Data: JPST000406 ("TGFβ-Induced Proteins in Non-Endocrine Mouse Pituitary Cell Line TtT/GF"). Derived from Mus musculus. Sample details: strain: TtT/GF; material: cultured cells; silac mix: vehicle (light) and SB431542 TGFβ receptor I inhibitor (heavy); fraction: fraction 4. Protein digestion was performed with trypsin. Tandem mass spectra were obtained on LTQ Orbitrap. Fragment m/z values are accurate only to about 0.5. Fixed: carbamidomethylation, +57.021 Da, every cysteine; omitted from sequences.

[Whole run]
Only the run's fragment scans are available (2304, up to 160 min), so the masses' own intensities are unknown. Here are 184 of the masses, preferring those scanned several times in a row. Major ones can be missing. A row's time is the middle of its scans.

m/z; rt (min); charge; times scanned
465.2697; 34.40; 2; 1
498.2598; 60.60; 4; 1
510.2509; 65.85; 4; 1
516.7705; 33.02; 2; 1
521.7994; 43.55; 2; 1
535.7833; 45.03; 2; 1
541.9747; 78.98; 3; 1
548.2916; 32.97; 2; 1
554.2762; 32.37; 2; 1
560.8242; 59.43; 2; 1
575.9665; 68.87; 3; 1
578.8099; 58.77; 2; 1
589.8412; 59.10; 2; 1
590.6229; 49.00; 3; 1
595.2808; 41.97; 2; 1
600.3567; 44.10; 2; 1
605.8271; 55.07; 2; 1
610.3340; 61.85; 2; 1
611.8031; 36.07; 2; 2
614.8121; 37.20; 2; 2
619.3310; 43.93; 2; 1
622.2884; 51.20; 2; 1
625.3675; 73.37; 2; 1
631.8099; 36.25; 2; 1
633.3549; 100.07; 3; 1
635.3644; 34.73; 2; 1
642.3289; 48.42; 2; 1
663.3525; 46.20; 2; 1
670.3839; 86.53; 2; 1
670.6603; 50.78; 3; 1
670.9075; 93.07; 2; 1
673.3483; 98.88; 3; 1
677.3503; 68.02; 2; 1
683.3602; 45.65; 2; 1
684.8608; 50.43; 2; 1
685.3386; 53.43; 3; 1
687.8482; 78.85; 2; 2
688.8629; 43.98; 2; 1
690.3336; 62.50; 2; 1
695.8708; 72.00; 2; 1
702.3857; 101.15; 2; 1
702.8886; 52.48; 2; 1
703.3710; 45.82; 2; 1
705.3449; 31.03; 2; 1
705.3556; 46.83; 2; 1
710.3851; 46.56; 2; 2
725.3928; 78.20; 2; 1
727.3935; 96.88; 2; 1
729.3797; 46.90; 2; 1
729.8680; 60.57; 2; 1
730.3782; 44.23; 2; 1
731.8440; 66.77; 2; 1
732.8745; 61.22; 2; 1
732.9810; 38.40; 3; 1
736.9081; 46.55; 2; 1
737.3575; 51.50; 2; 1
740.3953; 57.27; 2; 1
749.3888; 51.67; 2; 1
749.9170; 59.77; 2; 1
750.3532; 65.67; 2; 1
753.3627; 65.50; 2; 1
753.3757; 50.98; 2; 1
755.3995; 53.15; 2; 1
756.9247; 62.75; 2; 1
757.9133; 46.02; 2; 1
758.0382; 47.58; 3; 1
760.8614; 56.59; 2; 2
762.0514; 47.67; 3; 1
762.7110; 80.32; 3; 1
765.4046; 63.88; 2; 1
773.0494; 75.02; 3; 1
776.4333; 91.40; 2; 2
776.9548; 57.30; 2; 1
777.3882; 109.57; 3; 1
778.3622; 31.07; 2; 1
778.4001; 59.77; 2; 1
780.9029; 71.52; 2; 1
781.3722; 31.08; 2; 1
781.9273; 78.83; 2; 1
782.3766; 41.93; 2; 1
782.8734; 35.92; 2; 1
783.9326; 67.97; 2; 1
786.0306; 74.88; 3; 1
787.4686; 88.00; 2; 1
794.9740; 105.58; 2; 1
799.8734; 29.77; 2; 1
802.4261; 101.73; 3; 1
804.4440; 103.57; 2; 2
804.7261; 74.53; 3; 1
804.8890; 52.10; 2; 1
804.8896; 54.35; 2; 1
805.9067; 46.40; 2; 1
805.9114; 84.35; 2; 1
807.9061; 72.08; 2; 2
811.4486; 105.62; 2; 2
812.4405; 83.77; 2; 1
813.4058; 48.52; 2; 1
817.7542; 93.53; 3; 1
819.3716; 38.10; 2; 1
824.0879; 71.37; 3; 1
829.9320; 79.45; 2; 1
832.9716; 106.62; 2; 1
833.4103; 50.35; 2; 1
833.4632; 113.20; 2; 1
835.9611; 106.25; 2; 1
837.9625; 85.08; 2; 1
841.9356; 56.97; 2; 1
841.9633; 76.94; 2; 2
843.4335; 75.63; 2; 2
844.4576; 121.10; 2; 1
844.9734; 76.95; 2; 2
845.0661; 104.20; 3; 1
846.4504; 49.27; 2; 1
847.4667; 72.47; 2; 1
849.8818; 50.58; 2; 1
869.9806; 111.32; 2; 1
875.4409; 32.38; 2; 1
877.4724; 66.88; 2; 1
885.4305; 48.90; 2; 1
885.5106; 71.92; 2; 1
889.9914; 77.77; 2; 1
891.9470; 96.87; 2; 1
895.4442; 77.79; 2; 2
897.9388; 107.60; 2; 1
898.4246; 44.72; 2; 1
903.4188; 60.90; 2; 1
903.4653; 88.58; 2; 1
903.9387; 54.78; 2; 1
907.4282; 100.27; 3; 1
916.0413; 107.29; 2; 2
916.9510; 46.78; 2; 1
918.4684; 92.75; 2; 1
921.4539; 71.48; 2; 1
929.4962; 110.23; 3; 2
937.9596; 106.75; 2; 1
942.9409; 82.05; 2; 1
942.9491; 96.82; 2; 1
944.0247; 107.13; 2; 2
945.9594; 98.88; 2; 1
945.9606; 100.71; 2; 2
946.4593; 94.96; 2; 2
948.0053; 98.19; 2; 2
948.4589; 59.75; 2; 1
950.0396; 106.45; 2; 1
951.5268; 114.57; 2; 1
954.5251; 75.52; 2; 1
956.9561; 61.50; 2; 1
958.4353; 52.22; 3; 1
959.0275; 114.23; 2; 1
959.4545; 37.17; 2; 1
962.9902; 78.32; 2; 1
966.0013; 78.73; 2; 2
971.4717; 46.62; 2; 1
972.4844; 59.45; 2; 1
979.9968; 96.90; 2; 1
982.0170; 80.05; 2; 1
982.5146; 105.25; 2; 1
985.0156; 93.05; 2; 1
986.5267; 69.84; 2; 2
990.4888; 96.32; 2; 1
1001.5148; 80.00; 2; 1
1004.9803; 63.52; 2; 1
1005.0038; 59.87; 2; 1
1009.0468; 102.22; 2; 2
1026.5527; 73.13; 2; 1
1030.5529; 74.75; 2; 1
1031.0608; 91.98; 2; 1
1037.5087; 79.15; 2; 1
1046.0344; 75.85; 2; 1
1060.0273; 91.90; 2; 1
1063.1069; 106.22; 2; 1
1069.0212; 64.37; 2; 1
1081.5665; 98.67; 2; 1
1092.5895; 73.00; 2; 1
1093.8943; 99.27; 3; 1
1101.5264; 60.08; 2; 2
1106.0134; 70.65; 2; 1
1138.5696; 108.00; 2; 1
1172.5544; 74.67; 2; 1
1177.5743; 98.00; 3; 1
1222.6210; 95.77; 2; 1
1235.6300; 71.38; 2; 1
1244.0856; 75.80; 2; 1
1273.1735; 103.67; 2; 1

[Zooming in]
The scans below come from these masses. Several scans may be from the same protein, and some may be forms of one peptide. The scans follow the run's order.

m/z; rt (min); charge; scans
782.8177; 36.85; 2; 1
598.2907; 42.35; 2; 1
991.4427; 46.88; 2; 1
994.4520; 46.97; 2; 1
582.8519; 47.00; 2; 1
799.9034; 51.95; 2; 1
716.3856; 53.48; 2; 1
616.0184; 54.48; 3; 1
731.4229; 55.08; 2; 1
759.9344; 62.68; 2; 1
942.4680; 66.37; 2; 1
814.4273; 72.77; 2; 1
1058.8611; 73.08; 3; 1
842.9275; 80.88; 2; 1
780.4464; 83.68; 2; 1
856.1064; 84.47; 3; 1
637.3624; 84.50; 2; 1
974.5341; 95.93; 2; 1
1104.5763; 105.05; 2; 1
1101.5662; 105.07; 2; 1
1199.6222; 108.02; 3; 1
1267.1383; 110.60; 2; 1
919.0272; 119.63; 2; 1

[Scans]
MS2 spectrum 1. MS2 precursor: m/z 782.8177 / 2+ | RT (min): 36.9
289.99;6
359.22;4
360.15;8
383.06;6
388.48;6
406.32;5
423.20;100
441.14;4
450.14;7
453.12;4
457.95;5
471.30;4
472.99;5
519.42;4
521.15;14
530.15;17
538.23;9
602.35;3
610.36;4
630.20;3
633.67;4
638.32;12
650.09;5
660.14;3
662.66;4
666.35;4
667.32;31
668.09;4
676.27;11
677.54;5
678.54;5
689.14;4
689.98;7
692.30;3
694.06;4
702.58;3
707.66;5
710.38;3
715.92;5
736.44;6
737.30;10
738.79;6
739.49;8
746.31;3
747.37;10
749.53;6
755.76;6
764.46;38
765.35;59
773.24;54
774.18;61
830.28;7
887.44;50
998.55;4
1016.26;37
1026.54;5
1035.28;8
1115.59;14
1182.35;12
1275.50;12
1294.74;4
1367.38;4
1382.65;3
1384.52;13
Peaks accounted for:
  383.06 y3 +SDR(+6.02)
  530.15 y4 +F
  667.32 y5 +H
  830.28 y6 +Y
  887.44 y7 +G
  1016.26 y8 +E
  1115.59 y9 +V
  1275.50 y10 +C
  638.32 y10^2
  289.99 b2 +CE
  450.14 b3 +C
  1035.28 b8
  1182.35 b9 +F
  1384.52 b11 +SD
  660.14 b5-H2O
  521.15 a4
  774.18 precursor-H2O^2
Best candidate: CECVEGYHFSDR(+6.02)
Certainty: 99%

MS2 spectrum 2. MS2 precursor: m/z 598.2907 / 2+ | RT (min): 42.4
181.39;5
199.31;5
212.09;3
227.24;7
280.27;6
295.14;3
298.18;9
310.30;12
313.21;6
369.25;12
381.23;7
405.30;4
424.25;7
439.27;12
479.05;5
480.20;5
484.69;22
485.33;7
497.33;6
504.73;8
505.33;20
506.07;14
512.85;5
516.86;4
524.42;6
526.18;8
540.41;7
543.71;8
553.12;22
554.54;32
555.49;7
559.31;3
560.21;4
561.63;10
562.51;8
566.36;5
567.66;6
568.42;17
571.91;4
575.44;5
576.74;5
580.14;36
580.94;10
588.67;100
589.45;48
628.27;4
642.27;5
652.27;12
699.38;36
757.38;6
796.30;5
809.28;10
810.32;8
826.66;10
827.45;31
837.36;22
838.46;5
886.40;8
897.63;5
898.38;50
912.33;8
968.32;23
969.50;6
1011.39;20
Peaks accounted for:
  310.30 y2 +ER(+6.02)
  439.27 y3 +E
  568.42 y4 +E
  699.38 y5 +M
  827.45 y6 +Q
  898.38 y7 +A
  1011.39 y8 +L
  298.18 b3 +SPL
  369.25 b4 +A
  497.33 b5 +Q
  628.27 b6 +M
  757.38 b7 +E
  886.40 b8 +E
  280.27 b3-H2O
  480.20 b5-NH3
Best candidate: SPLAQMEEER(+6.02)
Certainty: 99%

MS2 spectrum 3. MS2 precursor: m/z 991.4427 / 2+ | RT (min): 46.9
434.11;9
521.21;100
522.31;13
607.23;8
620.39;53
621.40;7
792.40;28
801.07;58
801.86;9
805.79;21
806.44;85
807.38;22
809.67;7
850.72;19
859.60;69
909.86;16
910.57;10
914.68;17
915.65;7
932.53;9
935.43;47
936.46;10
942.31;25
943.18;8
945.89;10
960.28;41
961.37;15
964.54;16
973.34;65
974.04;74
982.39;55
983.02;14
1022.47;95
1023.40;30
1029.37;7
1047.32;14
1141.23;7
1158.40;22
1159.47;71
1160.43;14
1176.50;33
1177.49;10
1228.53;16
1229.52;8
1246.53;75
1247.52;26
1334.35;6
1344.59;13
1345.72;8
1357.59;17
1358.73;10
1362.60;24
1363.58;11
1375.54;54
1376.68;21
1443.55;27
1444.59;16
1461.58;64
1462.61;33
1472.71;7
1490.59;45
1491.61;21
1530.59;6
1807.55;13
Peaks accounted for:
  434.11 y3 +CVR
  521.21 y4 +S
  620.39 y5 +V
  806.44 y6 +W
  935.43 y7 +E
  1022.47 y8 +S
  1159.47 y9 +H
  1246.53 y10 +S
  1375.54 y11 +E
  1490.59 y12 +D
  809.67 y13^2 +Q
  859.60 y14^2 +V
  909.86 y15^2 +T
  607.23 b5
  960.28 b8 +ESH
  1047.32 b9 +S
  1176.50 b10 +E
  1362.60 b11 +W
  1461.58 b12 +V
  1228.53 y10-H2O
  1357.59 y11-H2O
  1472.71 y12-H2O
  942.31 b8-H2O
  1029.37 b9-H2O
  1158.40 b10-H2O
  1344.59 b11-H2O
  1443.55 b12-H2O
  1530.59 b13-H2O
  982.39 precursor-H2O^2
  522.31 y4+i
  621.40 y5+i
  807.38 y6+i
  936.46 y7+i
  943.18 b8-H2O+i
  961.37 b8+i
  1023.40 y8+i
  1160.43 y9+i
  1177.49 b10+i
  1247.52 y10+i
  1345.72 b11-H2O+i
  1358.73 y11-H2O+i
  1363.58 b11+i
  1376.68 y11+i
  1462.61 b12+i
  1491.61 y12+i
Best candidate: YTVQDESHSEWVSCVR
Certainty: 99%

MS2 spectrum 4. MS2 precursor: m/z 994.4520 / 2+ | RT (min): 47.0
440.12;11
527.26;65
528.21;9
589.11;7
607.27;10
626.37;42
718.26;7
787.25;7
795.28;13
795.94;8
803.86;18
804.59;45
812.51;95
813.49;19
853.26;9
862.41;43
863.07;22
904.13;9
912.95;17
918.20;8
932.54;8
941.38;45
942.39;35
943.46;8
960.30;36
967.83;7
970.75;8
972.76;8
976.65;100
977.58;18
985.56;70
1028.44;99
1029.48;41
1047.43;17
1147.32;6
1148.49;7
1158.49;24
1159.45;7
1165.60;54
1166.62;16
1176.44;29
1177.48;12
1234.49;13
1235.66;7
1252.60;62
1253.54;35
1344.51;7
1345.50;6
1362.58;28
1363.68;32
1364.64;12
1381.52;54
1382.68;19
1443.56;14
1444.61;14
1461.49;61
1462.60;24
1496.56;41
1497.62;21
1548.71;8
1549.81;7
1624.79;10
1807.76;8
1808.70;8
Relative to scan 3, the neutral mass is about 6.02 Da heavier. Shared peaks include that scan's b5, b8, b9, b10, b11 and b12. Shifted by that mass: scan 3's y3 to 440.12, y4 to 527.26, y5 to 626.37, y6 to 812.51, y7 to 941.38.
Peaks accounted for:
  440.12 y3 +CVR(+6.02)
  527.26 y4 +S
  626.37 y5 +V
  812.51 y6 +W
  941.38 y7 +E
  1028.44 y8 +S
  1165.60 y9 +H
  1252.60 y10 +S
  1381.52 y11 +E
  1496.56 y12 +D
  1624.79 y13 +Q
  862.41 y14^2 +V
  912.95 y15^2 +T
  607.27 b5
  960.30 b8 +ESH
  1047.43 b9 +S
  1176.44 b10 +E
  1362.58 b11 +W
  1461.49 b12 +V
  1548.71 b13 +S
  1807.76 b15 +CV
  1147.32 y9-H2O
  1234.49 y10-H2O
  803.86 y13-H2O^2
  589.11 b5-H2O
  718.26 b6-H2O
  1158.49 b10-H2O
  1344.51 b11-H2O
  1443.56 b12-H2O
  932.54 a8
  795.28 a7 or y6-NH3
  985.56 precursor-H2O^2
  528.21 y4+i
  813.49 y6+i
  1029.48 y8+i
  1166.62 y9+i
  1177.48 b10+i
  1253.54 y10+i
  1382.68 y11+i
  1462.60 b12+i
  1497.62 y12+i
  1549.81 b13+i
  1808.70 b15+i
Best candidate: YTVQDESHSEWVSCVR(+6.02)
Certainty: 99%

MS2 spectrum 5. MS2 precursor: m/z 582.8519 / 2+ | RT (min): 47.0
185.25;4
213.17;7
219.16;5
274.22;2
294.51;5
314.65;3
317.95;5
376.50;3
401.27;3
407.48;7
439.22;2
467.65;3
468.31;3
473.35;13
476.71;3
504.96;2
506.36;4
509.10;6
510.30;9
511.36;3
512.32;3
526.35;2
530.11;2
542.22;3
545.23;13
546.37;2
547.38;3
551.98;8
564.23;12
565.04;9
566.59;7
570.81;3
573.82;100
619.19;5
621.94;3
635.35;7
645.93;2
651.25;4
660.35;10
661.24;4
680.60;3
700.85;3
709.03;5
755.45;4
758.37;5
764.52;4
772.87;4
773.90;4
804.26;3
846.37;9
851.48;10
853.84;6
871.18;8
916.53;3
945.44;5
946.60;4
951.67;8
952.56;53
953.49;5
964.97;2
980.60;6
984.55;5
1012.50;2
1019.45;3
Peaks accounted for:
  407.48 y3 +IIR(+6.02)
  506.36 y4 +V
  635.35 y5 +E
  764.52 y6 +E
  851.48 y7 +S
  952.56 y8 +T
  213.17 b2 +IV
  401.27 b4 +TS
  758.37 b7 +EEV
  984.55 b9 +II
  512.32 b5-H2O
  185.25 a2
  573.82 precursor-H2O^2
  953.49 y8+i
Best candidate: IVTSEEVIIR(+6.02)
Certainty: 99%

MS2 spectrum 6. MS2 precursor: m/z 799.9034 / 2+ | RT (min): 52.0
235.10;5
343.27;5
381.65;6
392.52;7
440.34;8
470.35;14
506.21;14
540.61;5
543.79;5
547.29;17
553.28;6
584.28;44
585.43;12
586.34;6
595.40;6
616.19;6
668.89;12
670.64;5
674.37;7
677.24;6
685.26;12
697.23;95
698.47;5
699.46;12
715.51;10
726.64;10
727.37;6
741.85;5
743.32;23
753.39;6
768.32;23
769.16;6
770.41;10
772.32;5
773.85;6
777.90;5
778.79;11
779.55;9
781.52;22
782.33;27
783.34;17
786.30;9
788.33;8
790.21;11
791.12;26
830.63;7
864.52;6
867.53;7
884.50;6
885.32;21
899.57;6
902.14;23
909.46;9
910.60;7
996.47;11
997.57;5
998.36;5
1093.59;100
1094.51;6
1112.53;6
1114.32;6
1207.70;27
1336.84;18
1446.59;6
Peaks accounted for:
  470.35 y3 +CER(+6.02)
  584.28 y4 +N
  697.23 y5 +L
  909.46 y7 +LV
  996.47 y8 +S
  1093.59 y9 +P
  547.29 y9^2
  1207.70 y10 +N
  1336.84 y11 +E
  668.89 y11^2
  506.21 b4
  786.30 b7-NH3
  884.50 b8-H2O
  885.32 b8-NH3
  1112.53 b10-NH3
  235.10 a2
  791.12 precursor-H2O^2
  910.60 y7+i
  1094.51 y9+i
Best candidate: YVENPSLVLNCER(+6.02)
Certainty: 99%

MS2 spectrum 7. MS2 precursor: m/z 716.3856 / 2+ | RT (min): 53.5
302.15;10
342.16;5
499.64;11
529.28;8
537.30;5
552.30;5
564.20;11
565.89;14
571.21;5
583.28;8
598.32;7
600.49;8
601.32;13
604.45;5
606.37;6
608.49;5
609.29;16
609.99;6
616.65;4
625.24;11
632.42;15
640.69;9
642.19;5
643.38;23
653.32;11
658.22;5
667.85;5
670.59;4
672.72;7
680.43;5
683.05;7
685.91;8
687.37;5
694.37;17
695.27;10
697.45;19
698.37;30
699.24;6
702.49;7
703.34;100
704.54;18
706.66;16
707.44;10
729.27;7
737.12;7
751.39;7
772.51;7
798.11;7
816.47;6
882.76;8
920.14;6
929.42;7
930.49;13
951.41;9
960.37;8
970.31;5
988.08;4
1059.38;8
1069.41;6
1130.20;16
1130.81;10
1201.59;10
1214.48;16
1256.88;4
Peaks accounted for:
  606.37 y5
  703.34 y6 +P
  816.47 y7 +I
  930.49 y8 +N
  565.89 y10^2 +AE
  1201.59 y11 +A
  601.32 y11^2
  302.15 b3 +VMA
  729.27 b7
  1069.41 b10 +PEN
  598.32 b6-H2O
  704.54 y6+i
Best candidate: VMAAENIPENPLK(+6.02)
Certainty: 99%

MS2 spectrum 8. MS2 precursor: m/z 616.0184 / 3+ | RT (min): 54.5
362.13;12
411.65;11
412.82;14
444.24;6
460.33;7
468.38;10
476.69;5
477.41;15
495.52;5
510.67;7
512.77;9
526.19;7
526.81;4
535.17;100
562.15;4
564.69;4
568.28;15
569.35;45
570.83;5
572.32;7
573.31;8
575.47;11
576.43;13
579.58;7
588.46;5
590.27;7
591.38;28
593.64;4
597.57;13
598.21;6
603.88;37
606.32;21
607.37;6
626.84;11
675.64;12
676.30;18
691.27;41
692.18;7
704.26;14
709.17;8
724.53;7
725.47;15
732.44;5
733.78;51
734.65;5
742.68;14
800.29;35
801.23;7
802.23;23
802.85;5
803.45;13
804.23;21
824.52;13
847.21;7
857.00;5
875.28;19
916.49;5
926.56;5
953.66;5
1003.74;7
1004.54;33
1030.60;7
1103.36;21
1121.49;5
Peaks accounted for:
  591.38 y5
  725.47 y6 +K(+6.02)
  824.52 y7 +V
  953.66 y8 +E
  477.41 y8^2
  512.77 y9^2 +A
  569.35 y10^2 +L
  626.84 y11^2 +D
  676.30 y12^2 +V
  709.17 b6
  411.65 b7^2 +L
  1121.49 b10 +AEV
  468.38 y8-H2O^2
  362.13 b3-H2O
  691.27 b6-H2O
  804.23 b7-H2O
  733.78 y13^2 or b13^2
  692.18 b6-H2O+i
Best candidate: ELHDVDLAEVK(+6.02)PLVEK(+6.02)
Certainty: 99%

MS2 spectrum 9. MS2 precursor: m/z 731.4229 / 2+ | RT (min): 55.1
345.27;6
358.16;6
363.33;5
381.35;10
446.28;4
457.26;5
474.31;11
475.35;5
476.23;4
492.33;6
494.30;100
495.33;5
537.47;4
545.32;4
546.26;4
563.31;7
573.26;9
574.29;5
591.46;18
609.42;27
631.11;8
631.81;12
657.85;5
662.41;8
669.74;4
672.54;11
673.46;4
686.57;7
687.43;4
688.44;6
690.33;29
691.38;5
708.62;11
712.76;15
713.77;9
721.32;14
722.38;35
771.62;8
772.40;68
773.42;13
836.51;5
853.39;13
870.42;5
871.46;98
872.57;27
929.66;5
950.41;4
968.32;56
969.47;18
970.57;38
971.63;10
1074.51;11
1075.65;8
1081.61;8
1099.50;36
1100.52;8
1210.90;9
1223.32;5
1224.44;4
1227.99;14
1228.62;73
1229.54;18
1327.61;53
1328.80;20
Peaks accounted for:
  381.35 y3 +SIR(+6.02)
  494.30 y4 +L
  609.42 y5 +D
  772.40 y6 +Y
  871.46 y7 +V
  970.57 y8 +V
  1099.50 y9 +E
  1228.62 y10 +E
  1327.61 y11 +V
  492.33 b4
  690.33 b6 +VV
  853.39 b7 +Y
  968.32 b8 +D
  345.27 b3-H2O
  474.31 b4-H2O
  573.26 b5-H2O
  836.51 b7-NH3
  950.41 b8-H2O
  563.31 a5
  662.41 a6
  591.46 b5 or y5-H2O
  722.38 precursor-H2O^2
  495.33 y4+i
  691.38 b6+i
  773.42 y6+i
  872.57 y7+i
  969.47 b8+i
  971.63 y8+i
  1100.52 y9+i
  1229.54 y10+i
  1328.80 y11+i
Best candidate: K(+6.02)VEEVVYDLSIR(+6.02)
Certainty: 99%

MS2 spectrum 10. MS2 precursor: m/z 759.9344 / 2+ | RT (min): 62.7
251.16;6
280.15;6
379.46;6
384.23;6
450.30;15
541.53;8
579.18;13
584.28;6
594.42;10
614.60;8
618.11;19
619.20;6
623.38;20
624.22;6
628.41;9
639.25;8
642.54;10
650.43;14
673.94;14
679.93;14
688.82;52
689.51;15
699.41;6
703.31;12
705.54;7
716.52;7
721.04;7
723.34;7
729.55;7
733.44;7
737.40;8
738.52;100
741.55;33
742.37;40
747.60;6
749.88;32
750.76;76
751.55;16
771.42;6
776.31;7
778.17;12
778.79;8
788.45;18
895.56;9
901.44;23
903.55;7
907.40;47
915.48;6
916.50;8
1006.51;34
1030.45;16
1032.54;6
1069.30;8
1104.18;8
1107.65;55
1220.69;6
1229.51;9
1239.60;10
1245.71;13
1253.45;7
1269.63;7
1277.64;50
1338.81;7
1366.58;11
Peaks accounted for:
  280.15 y2 +VR(+6.02)
  379.46 y3 +V
  450.30 y4 +A
  579.18 y5 +E
  650.43 y6 +A
  778.17 y7 +Q
  907.40 y8 +E
  1006.51 y9 +V
  1107.65 y10 +T
  1220.69 y11 +L
  1277.64 y12 +G
  639.25 y12^2
  703.31 y13^2 +Q
  741.55 b7
  1239.60 b12
  1338.81 b13 +V
  594.42 b6-H2O
  723.34 b7-H2O
  384.23 a4
  584.28 a6
  750.76 precursor-H2O^2
Best candidate: IQGLTVEQAEAVVR(+6.02)
Certainty: 99%

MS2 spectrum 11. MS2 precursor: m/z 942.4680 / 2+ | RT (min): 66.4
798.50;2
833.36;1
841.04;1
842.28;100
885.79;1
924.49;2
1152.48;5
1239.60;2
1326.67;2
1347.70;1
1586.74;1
Peaks accounted for:
  798.50 y7
  1152.48 y10 +PQE
  1239.60 y11 +S
  1326.67 y12 +S
  842.28 y15^2 +PPY
Best candidate: LSPPYSSPQEFAQDVGR(+6.02)
Certainty: 90%

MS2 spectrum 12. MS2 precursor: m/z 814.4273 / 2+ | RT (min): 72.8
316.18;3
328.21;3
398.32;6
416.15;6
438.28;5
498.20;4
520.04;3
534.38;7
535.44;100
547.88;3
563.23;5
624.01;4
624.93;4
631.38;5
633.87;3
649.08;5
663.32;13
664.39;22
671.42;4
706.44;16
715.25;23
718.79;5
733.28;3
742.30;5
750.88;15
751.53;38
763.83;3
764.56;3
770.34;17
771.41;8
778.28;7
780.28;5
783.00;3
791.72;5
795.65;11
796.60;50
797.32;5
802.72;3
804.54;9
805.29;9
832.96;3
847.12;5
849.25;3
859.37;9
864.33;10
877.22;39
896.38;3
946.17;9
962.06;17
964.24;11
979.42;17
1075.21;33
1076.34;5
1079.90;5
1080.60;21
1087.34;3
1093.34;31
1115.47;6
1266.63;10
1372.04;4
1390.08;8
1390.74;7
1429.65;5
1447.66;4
Peaks accounted for:
  438.28 y4
  535.44 y5 +P
  664.39 y6 +E
  751.53 y7 +S
  864.33 y8 +I
  979.42 y9 +D
  1080.60 y10 +T
  1266.63 y11 +W
  633.87 y11^2
  715.25 y12^2 +Y
  877.22 b7
  964.24 b8 +S
  1093.34 b9 +E
  1390.74 b12 +PSI
  1447.66 b13 +G
  733.28 y7-H2O
  706.44 y12-H2O^2
  631.38 b5-H2O
  859.37 b7-H2O
  805.29 precursor-H2O^2
Best candidate: VVYWTDISEPSIGR(+6.02)
Certainty: 99%

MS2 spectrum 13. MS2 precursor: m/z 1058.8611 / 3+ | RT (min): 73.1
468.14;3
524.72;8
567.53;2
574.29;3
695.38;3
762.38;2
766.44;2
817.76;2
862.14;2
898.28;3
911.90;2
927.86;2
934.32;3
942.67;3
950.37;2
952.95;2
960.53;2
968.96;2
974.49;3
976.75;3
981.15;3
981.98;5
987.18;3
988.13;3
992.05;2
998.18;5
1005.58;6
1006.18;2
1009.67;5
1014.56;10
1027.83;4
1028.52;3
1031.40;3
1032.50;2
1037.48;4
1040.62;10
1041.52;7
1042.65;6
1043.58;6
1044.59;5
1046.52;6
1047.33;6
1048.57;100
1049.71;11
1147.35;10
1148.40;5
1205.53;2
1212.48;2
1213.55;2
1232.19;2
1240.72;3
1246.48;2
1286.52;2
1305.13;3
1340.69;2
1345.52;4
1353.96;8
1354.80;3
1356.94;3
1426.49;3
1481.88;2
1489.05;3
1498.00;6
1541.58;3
Peaks accounted for:
  468.14 y3 +TWR(+6.02)
  695.38 y5 +QV
  766.44 y6 +A
  1048.57 y9 +PGQ
  524.72 y9^2
  1147.35 y10 +V
  1246.48 y11 +V
  981.98 y17^2
  898.28 b9
  1212.48 b12 +EGQ
  1426.49 b14 +TL
  1541.58 b15 +D
  1014.56 b19^2
  1240.72 b24^2
  1353.96 b26^2 +QV
  1049.71 y9+i
  1148.40 y10+i
  1213.55 b12+i
Best candidate: IESSSSHVAEGQTLDLNCVVPGQAQVTWR(+6.02)
Certainty: 99%

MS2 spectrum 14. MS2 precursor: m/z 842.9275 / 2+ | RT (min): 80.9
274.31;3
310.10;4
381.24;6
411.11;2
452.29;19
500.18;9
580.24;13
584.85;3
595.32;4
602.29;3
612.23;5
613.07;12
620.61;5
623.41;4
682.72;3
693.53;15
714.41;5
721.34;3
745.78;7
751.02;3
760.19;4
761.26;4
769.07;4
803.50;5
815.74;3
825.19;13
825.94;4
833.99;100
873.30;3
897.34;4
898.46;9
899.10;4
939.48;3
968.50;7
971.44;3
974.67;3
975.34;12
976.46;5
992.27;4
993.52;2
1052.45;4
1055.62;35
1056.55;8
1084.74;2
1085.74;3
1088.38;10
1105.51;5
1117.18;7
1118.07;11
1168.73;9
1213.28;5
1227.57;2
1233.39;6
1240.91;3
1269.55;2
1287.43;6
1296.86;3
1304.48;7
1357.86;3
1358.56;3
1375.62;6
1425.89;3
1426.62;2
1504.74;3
Peaks accounted for:
  310.10 y2 +ER(+6.02)
  381.24 y3 +A
  452.29 y4 +A
  580.24 y5 +Q
  693.53 y6 +L
  968.50 y8 +QF
  1055.62 y9 +S
  1168.73 y10 +I
  584.85 y10^2
  1296.86 y11 +Q
  1425.89 y12 +E
  992.27 b8
  1105.51 b9 +L
  1233.39 b10 +Q
  1304.48 b11 +A
  1375.62 b12 +A
  1504.74 b13 +E
  500.18 b4-NH3
  612.23 b5-H2O
  613.07 b5-NH3
  975.34 b8-NH3
  1088.38 b9-NH3
  1287.43 b11-NH3
  1358.56 b12-NH3
  602.29 a5
  833.99 precursor-H2O^2
  976.46 b8-NH3+i
  1056.55 y9+i
Best candidate: QMEQISQFLQAAER(+6.02)
Certainty: 99%

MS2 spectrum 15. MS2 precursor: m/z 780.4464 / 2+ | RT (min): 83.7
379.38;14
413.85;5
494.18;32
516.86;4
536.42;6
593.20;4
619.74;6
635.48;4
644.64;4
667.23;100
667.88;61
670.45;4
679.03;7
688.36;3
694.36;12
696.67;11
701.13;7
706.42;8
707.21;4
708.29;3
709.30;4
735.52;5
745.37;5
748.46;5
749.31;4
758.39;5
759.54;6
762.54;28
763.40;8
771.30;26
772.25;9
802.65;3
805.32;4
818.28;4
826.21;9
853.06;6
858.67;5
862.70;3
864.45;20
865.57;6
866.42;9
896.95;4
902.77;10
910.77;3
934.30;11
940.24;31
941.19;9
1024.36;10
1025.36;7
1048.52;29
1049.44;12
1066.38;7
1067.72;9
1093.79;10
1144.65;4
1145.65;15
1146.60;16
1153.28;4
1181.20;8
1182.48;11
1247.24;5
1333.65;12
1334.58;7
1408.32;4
Peaks accounted for:
  379.38 y3 +PEK(+6.02)
  494.18 y4 +D
  593.20 y5 +V
  694.36 y6 +T
  864.45 y8 +GL
  1024.36 y9 +C
  1333.65 y12 +PVL
  667.23 y12^2
  536.42 b5
  866.42 b8 +CGL
  735.52 b7-H2O
  1048.52 b10-H2O
  771.30 precursor-H2O^2
  865.57 y8+i
  1025.36 y9+i
  1049.44 b10-H2O+i
  1334.58 y12+i
Best candidate: ILPVLCGLTVDPEK(+6.02)
Certainty: 99%

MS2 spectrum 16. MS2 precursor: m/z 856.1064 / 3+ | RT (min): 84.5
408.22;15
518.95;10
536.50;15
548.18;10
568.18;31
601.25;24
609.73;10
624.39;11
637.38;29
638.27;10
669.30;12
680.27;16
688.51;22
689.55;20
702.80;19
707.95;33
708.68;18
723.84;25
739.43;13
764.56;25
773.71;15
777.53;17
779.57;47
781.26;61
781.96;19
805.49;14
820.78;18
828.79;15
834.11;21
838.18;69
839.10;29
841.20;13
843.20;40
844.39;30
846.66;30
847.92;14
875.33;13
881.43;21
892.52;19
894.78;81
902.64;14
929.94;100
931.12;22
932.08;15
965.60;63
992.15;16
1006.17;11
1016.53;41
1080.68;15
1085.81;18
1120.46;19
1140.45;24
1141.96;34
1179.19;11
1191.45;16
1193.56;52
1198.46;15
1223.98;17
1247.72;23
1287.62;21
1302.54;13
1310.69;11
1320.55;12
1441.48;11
Peaks accounted for:
  408.22 y3 +NLR(+6.02)
  536.50 y4 +Q
  637.38 y5 +T
  779.57 y7 +AA
  892.52 y8 +L
  568.18 b10^2
  1247.72 b11 +L
  624.39 b11^2
  688.51 b12^2 +Q
  723.84 b13^2 +A
  838.18 b15^2 +DI
  894.78 b16^2 +L
  929.94 b17^2 +A
  965.60 b18^2 +A
  1193.56 b22^2
  781.26 y14^2 or b14^2
  638.27 y5+i
Best candidate: HEEGLDTSHQLQADILAATQNLR(+6.02)
Certainty: 99%

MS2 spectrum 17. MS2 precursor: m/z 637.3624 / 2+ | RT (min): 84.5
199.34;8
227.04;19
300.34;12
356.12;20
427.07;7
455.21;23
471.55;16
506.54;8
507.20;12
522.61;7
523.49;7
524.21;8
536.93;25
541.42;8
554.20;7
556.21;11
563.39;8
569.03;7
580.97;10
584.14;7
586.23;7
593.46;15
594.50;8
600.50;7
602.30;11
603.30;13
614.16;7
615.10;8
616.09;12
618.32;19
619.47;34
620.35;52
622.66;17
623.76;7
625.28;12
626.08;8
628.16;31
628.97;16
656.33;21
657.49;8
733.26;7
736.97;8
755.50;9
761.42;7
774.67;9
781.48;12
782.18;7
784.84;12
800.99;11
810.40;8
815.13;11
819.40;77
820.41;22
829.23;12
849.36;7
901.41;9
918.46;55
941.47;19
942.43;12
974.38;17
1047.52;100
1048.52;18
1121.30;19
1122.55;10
Peaks accounted for:
  541.42 y4
  656.33 y5 +D
  819.40 y6 +Y
  918.46 y7 +V
  1047.52 y8 +E
  580.97 y9^2 +L
  227.04 b2 +LL
  356.12 b3 +E
  455.21 b4 +V
  618.32 b5 +Y
  733.26 b6 +D
  974.38 b8 +QL
  901.41 y7-NH3
  524.21 y8^2 or y4-NH3
  628.16 precursor-H2O^2
  657.49 y5+i
  820.41 y6+i
  1048.52 y8+i
Best candidate: LLEVYDQLFK(+6.02)
Certainty: 99%

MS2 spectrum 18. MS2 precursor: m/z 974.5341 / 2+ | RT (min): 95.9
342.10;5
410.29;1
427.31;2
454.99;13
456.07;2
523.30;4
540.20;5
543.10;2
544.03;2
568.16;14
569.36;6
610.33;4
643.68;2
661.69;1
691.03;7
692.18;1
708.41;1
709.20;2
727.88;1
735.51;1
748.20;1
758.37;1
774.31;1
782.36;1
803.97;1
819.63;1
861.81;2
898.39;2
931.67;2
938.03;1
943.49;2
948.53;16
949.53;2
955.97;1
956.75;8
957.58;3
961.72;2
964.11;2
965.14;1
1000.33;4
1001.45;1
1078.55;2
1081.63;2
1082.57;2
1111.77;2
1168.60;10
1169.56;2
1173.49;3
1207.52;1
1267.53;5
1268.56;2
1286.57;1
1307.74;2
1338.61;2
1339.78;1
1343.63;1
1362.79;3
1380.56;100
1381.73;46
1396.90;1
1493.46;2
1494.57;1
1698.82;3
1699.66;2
Peaks accounted for:
  523.30 y4
  610.33 y5 +S
  948.53 y8 +PQI
  1168.60 y10 +GY
  1380.56 y12 +PD
  691.03 y12^2
  342.10 b3 +IID
  454.99 b4 +L
  568.16 b5 +I
  1000.33 b9
  1698.82 b15
  1362.79 y12-H2O
  427.31 a4
  540.20 a5
  456.07 b4+i
  949.53 y8+i
  1001.45 b9+i
  1169.56 y10+i
  1381.73 y12+i
  1699.66 b15+i
Best candidate: IIDLIPDGYPQISCLPK(+6.02)
Certainty: 99%

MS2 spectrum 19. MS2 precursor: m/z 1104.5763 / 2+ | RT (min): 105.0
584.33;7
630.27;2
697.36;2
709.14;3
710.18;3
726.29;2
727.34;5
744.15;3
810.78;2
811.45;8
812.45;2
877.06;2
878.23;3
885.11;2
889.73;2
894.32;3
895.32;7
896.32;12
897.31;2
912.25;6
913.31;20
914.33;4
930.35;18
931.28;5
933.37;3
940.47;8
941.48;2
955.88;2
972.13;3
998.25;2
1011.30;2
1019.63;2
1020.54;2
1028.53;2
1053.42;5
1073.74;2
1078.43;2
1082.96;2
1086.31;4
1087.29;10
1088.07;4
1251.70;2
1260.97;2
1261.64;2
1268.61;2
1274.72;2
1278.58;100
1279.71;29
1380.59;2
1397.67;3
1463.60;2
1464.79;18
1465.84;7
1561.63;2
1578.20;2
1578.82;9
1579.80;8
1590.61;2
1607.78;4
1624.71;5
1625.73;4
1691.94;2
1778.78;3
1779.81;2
Peaks accounted for:
  584.33 y5
  697.36 y6 +I
  811.45 y7 +N
  940.47 y8 +E
  1278.58 y11 +PQL
  1464.79 y12 +W
  1578.82 y13 +N
  1691.94 y14 +L
  933.37 y16^2 +SS
  630.27 b6
  930.35 b8 +NW
  1268.61 b11 +PQL
  1397.67 b12 +E
  1624.71 b14 +NI
  726.29 b7-H2O
  727.34 b7-NH3
  912.25 b8-H2O
  913.31 b8-NH3
  1380.59 b12-NH3
  1607.78 b14-NH3
  1778.78 b16-NH3
  812.45 y7+i
  914.33 b8-NH3+i
  931.28 b8+i
  941.48 y8+i
  1279.71 y11+i
  1465.84 y12+i
  1579.80 y13+i
  1625.73 b14+i
  1779.81 b16-NH3+i
Best candidate: VNESSLNWPQLENIGNFIK(+6.02)
Certainty: 99%

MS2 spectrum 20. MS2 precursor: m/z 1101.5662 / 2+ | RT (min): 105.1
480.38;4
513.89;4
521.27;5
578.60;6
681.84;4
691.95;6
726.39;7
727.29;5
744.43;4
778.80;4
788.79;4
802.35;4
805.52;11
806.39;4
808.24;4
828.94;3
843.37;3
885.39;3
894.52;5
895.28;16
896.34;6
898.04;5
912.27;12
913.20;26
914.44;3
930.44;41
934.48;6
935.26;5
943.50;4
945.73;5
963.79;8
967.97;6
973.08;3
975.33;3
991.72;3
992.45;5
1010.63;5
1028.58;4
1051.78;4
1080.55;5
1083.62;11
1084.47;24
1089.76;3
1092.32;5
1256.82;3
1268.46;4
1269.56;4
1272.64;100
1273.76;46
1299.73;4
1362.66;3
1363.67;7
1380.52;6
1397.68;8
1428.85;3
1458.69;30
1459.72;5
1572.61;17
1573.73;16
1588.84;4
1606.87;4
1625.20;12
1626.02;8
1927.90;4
Against scan 19, the neutral mass is about 6.02 Da lighter. Recurring here: scan 19's b8, b11 and b12. Shifted by that mass: scan 19's y7 to 805.52, y8 to 934.48, y11 to 1272.64, y12 to 1458.69, y13 to 1572.61.
Peaks accounted for:
  521.27 y4
  805.52 y7 +NIG
  934.48 y8 +E
  1272.64 y11 +PQL
  1458.69 y12 +W
  1572.61 y13 +N
  744.43 b7
  930.44 b8 +W
  1268.46 b11 +PQL
  1397.68 b12 +E
  726.39 b7-H2O
  912.27 b8-H2O
  913.20 b8-NH3
  1380.52 b12-NH3
  1606.87 b14-H2O
  806.39 y7+i
  1273.76 y11+i
  1459.72 y12+i
  1573.73 y13+i
Best candidate: VNESSLNWPQLENIGNFIK
Certainty: 99%

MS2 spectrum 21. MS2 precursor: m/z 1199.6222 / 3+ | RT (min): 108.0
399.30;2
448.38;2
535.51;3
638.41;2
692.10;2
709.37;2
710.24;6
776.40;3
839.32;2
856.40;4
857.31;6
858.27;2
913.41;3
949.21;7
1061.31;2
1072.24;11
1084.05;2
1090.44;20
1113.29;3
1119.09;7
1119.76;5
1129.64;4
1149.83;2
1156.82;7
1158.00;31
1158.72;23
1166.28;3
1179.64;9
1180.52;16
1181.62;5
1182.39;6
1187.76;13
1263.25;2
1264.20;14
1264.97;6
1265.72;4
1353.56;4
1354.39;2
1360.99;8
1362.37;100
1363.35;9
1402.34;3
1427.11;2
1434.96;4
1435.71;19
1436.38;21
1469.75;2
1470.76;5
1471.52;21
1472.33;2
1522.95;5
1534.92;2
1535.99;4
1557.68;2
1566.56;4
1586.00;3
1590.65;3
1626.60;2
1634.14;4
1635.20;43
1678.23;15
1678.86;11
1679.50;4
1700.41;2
Peaks accounted for:
  448.38 y4
  535.51 y5 +S
  913.41 y8 +HQL
  949.21 y18^2
  1072.24 y20^2 +MD
  1129.64 y21^2 +D
  1158.00 y22^2 +G
  1264.20 y24^2 +LV
  1362.37 y26^2 +PV
  1435.71 y27^2 +F
  1471.52 y28^2 +A
  1535.99 y29^2 +E
  1635.20 y31^2 +PT
  1090.44 y31^3
  1678.23 y32^2 +S
  710.24 b7-NH3
  856.40 b8-H2O
  857.31 b8-NH3
  1402.34 b27-H2O^2
  1522.95 b29-H2O^2
  858.27 b8-NH3+i
Best candidate: QLSPTEAFPVLVGDMDNSGSLNAQVIHQLSPGLR(+6.02)
Certainty: 90%

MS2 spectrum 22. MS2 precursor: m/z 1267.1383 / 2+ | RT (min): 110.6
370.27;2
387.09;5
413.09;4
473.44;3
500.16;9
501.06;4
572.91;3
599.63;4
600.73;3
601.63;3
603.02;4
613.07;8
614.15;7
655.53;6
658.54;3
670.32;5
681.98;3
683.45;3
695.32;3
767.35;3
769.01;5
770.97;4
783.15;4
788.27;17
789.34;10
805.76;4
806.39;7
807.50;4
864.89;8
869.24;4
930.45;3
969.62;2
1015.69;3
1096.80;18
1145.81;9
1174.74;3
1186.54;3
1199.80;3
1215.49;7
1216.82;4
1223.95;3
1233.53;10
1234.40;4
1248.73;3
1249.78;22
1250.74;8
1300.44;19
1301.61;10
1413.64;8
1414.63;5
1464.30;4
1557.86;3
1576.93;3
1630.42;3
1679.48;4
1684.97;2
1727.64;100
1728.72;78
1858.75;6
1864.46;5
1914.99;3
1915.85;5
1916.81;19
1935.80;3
Peaks accounted for:
  413.09 y3 +FIK(+6.02)
  670.32 y6 +AGE
  969.62 y9 +DAL
  1300.44 y12 +PAY
  1413.64 y13 +L
  1727.64 y16 +PGC
  864.89 y16^2
  1858.75 y17 +M
  1915.85 y18 +G
  1096.80 y20^2 +YL
  1145.81 y21^2 +V
  1174.74 y22^2 +G
  806.39 b8
  1233.53 b12
  1679.48 b16
  1186.54 y11-NH3
  788.27 b8-H2O
  1215.49 b12-H2O
  1916.81 b19-H2O
  807.50 b8+i
  1234.40 b12+i
  1301.61 y12+i
  1414.63 y13+i
  1728.72 y16+i
Best candidate: GQGVYLGMPGCLPAYDALAGEFIK(+6.02)
Certainty: 99%

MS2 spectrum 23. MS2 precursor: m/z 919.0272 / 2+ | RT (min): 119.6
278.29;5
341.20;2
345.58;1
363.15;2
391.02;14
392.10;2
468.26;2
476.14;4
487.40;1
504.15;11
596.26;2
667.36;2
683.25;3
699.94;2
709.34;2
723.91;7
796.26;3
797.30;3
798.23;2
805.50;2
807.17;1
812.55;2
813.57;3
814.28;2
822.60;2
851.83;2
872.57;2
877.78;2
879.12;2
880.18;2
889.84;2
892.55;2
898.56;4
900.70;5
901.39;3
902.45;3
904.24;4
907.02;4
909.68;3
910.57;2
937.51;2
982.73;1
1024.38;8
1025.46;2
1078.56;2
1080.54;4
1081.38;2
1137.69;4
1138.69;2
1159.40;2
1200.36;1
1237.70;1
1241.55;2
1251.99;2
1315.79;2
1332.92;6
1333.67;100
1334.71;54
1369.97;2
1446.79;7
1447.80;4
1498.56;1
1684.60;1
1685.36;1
Peaks accounted for:
  468.26 y4
  596.26 y5 +Q
  1024.38 y9
  1137.69 y10 +L
  1333.67 y12 +PV
  667.36 y12^2
  1446.79 y13 +I
  723.91 y13^2
  278.29 b2 +YN
  391.02 b3 +I
  504.15 b4 +I
  813.57 b7 +PVL
  900.70 b8 +S
  683.25 b6-NH3
  796.26 b7-NH3
  476.14 a4
  392.10 b3+i
  1025.46 y9+i
  1138.69 y10+i
  1334.71 y12+i
  1447.80 y13+i
Best candidate: YNIIPVLSDILQESVK(+6.02)
Certainty: 99%

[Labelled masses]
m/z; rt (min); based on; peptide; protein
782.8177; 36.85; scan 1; CECVEGYHFSDR(+6.02); Nid1
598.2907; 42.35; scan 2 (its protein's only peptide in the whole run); SPLAQMEEER(+6.02); Septin7 (rests on one peptide)
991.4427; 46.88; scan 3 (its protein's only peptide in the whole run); YTVQDESHSEWVSCVR; Rack1 (rests on one peptide)
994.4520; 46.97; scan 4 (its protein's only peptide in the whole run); YTVQDESHSEWVSCVR(+6.02); Rack1 (rests on one peptide)
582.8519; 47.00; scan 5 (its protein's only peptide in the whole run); IVTSEEVIIR(+6.02); Nptn (rests on one peptide)
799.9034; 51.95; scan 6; YVENPSLVLNCER(+6.02); Nup155
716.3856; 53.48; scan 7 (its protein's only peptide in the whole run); VMAAENIPENPLK(+6.02); Stat1 (rests on one peptide)
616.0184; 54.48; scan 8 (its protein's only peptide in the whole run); ELHDVDLAEVK(+6.02)PLVEK(+6.02); Ndrg1 (rests on one peptide)
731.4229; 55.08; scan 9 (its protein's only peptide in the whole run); K(+6.02)VEEVVYDLSIR(+6.02); Tsn (rests on one peptide)
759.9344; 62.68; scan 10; IQGLTVEQAEAVVR(+6.02); Dync1h1
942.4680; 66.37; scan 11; LSPPYSSPQEFAQDVGR(+6.02); Trim28
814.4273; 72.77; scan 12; VVYWTDISEPSIGR(+6.02); Nid1
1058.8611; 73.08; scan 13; IESSSSHVAEGQTLDLNCVVPGQAQVTWR(+6.02); a variant or close relative of Hspg2
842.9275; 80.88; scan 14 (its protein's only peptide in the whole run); QMEQISQFLQAAER(+6.02); Tagln2 (rests on one peptide)
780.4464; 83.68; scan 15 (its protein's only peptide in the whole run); ILPVLCGLTVDPEK(+6.02); Scyl1 (rests on one peptide)
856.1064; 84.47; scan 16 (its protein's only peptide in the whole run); HEEGLDTSHQLQADILAATQNLR(+6.02); Tmem119 (rests on one peptide)
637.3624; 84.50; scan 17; LLEVYDQLFK(+6.02); Nup155
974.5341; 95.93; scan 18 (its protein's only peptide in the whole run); IIDLIPDGYPQISCLPK(+6.02); Atp1b3 (rests on one peptide)
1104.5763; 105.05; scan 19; VNESSLNWPQLENIGNFIK(+6.02); Cnn3
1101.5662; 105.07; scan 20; VNESSLNWPQLENIGNFIK; Cnn3
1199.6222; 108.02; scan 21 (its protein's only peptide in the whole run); QLSPTEAFPVLVGDMDNSGSLNAQVIHQLSPGLR(+6.02); Tomm40 (rests on one peptide)
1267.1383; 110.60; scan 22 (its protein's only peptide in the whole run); GQGVYLGMPGCLPAYDALAGEFIK(+6.02); Erp29 (rests on one peptide)
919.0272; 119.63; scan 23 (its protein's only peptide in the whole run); YNIIPVLSDILQESVK(+6.02); Atp6v1h (rests on one peptide)

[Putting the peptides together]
- Scans 1 and 12: 2 peptides of Nidogen-1 (Nid1, P10493). These scans cover residues 734-745 and 989-1002 of its 1245 residues.
- Scans 6 and 17: 2 peptides of Nuclear pore complex protein Nup155 (Nup155, Q99P88). These scans cover residues 1299-1308 and 1334-1346 of its 1391 residues.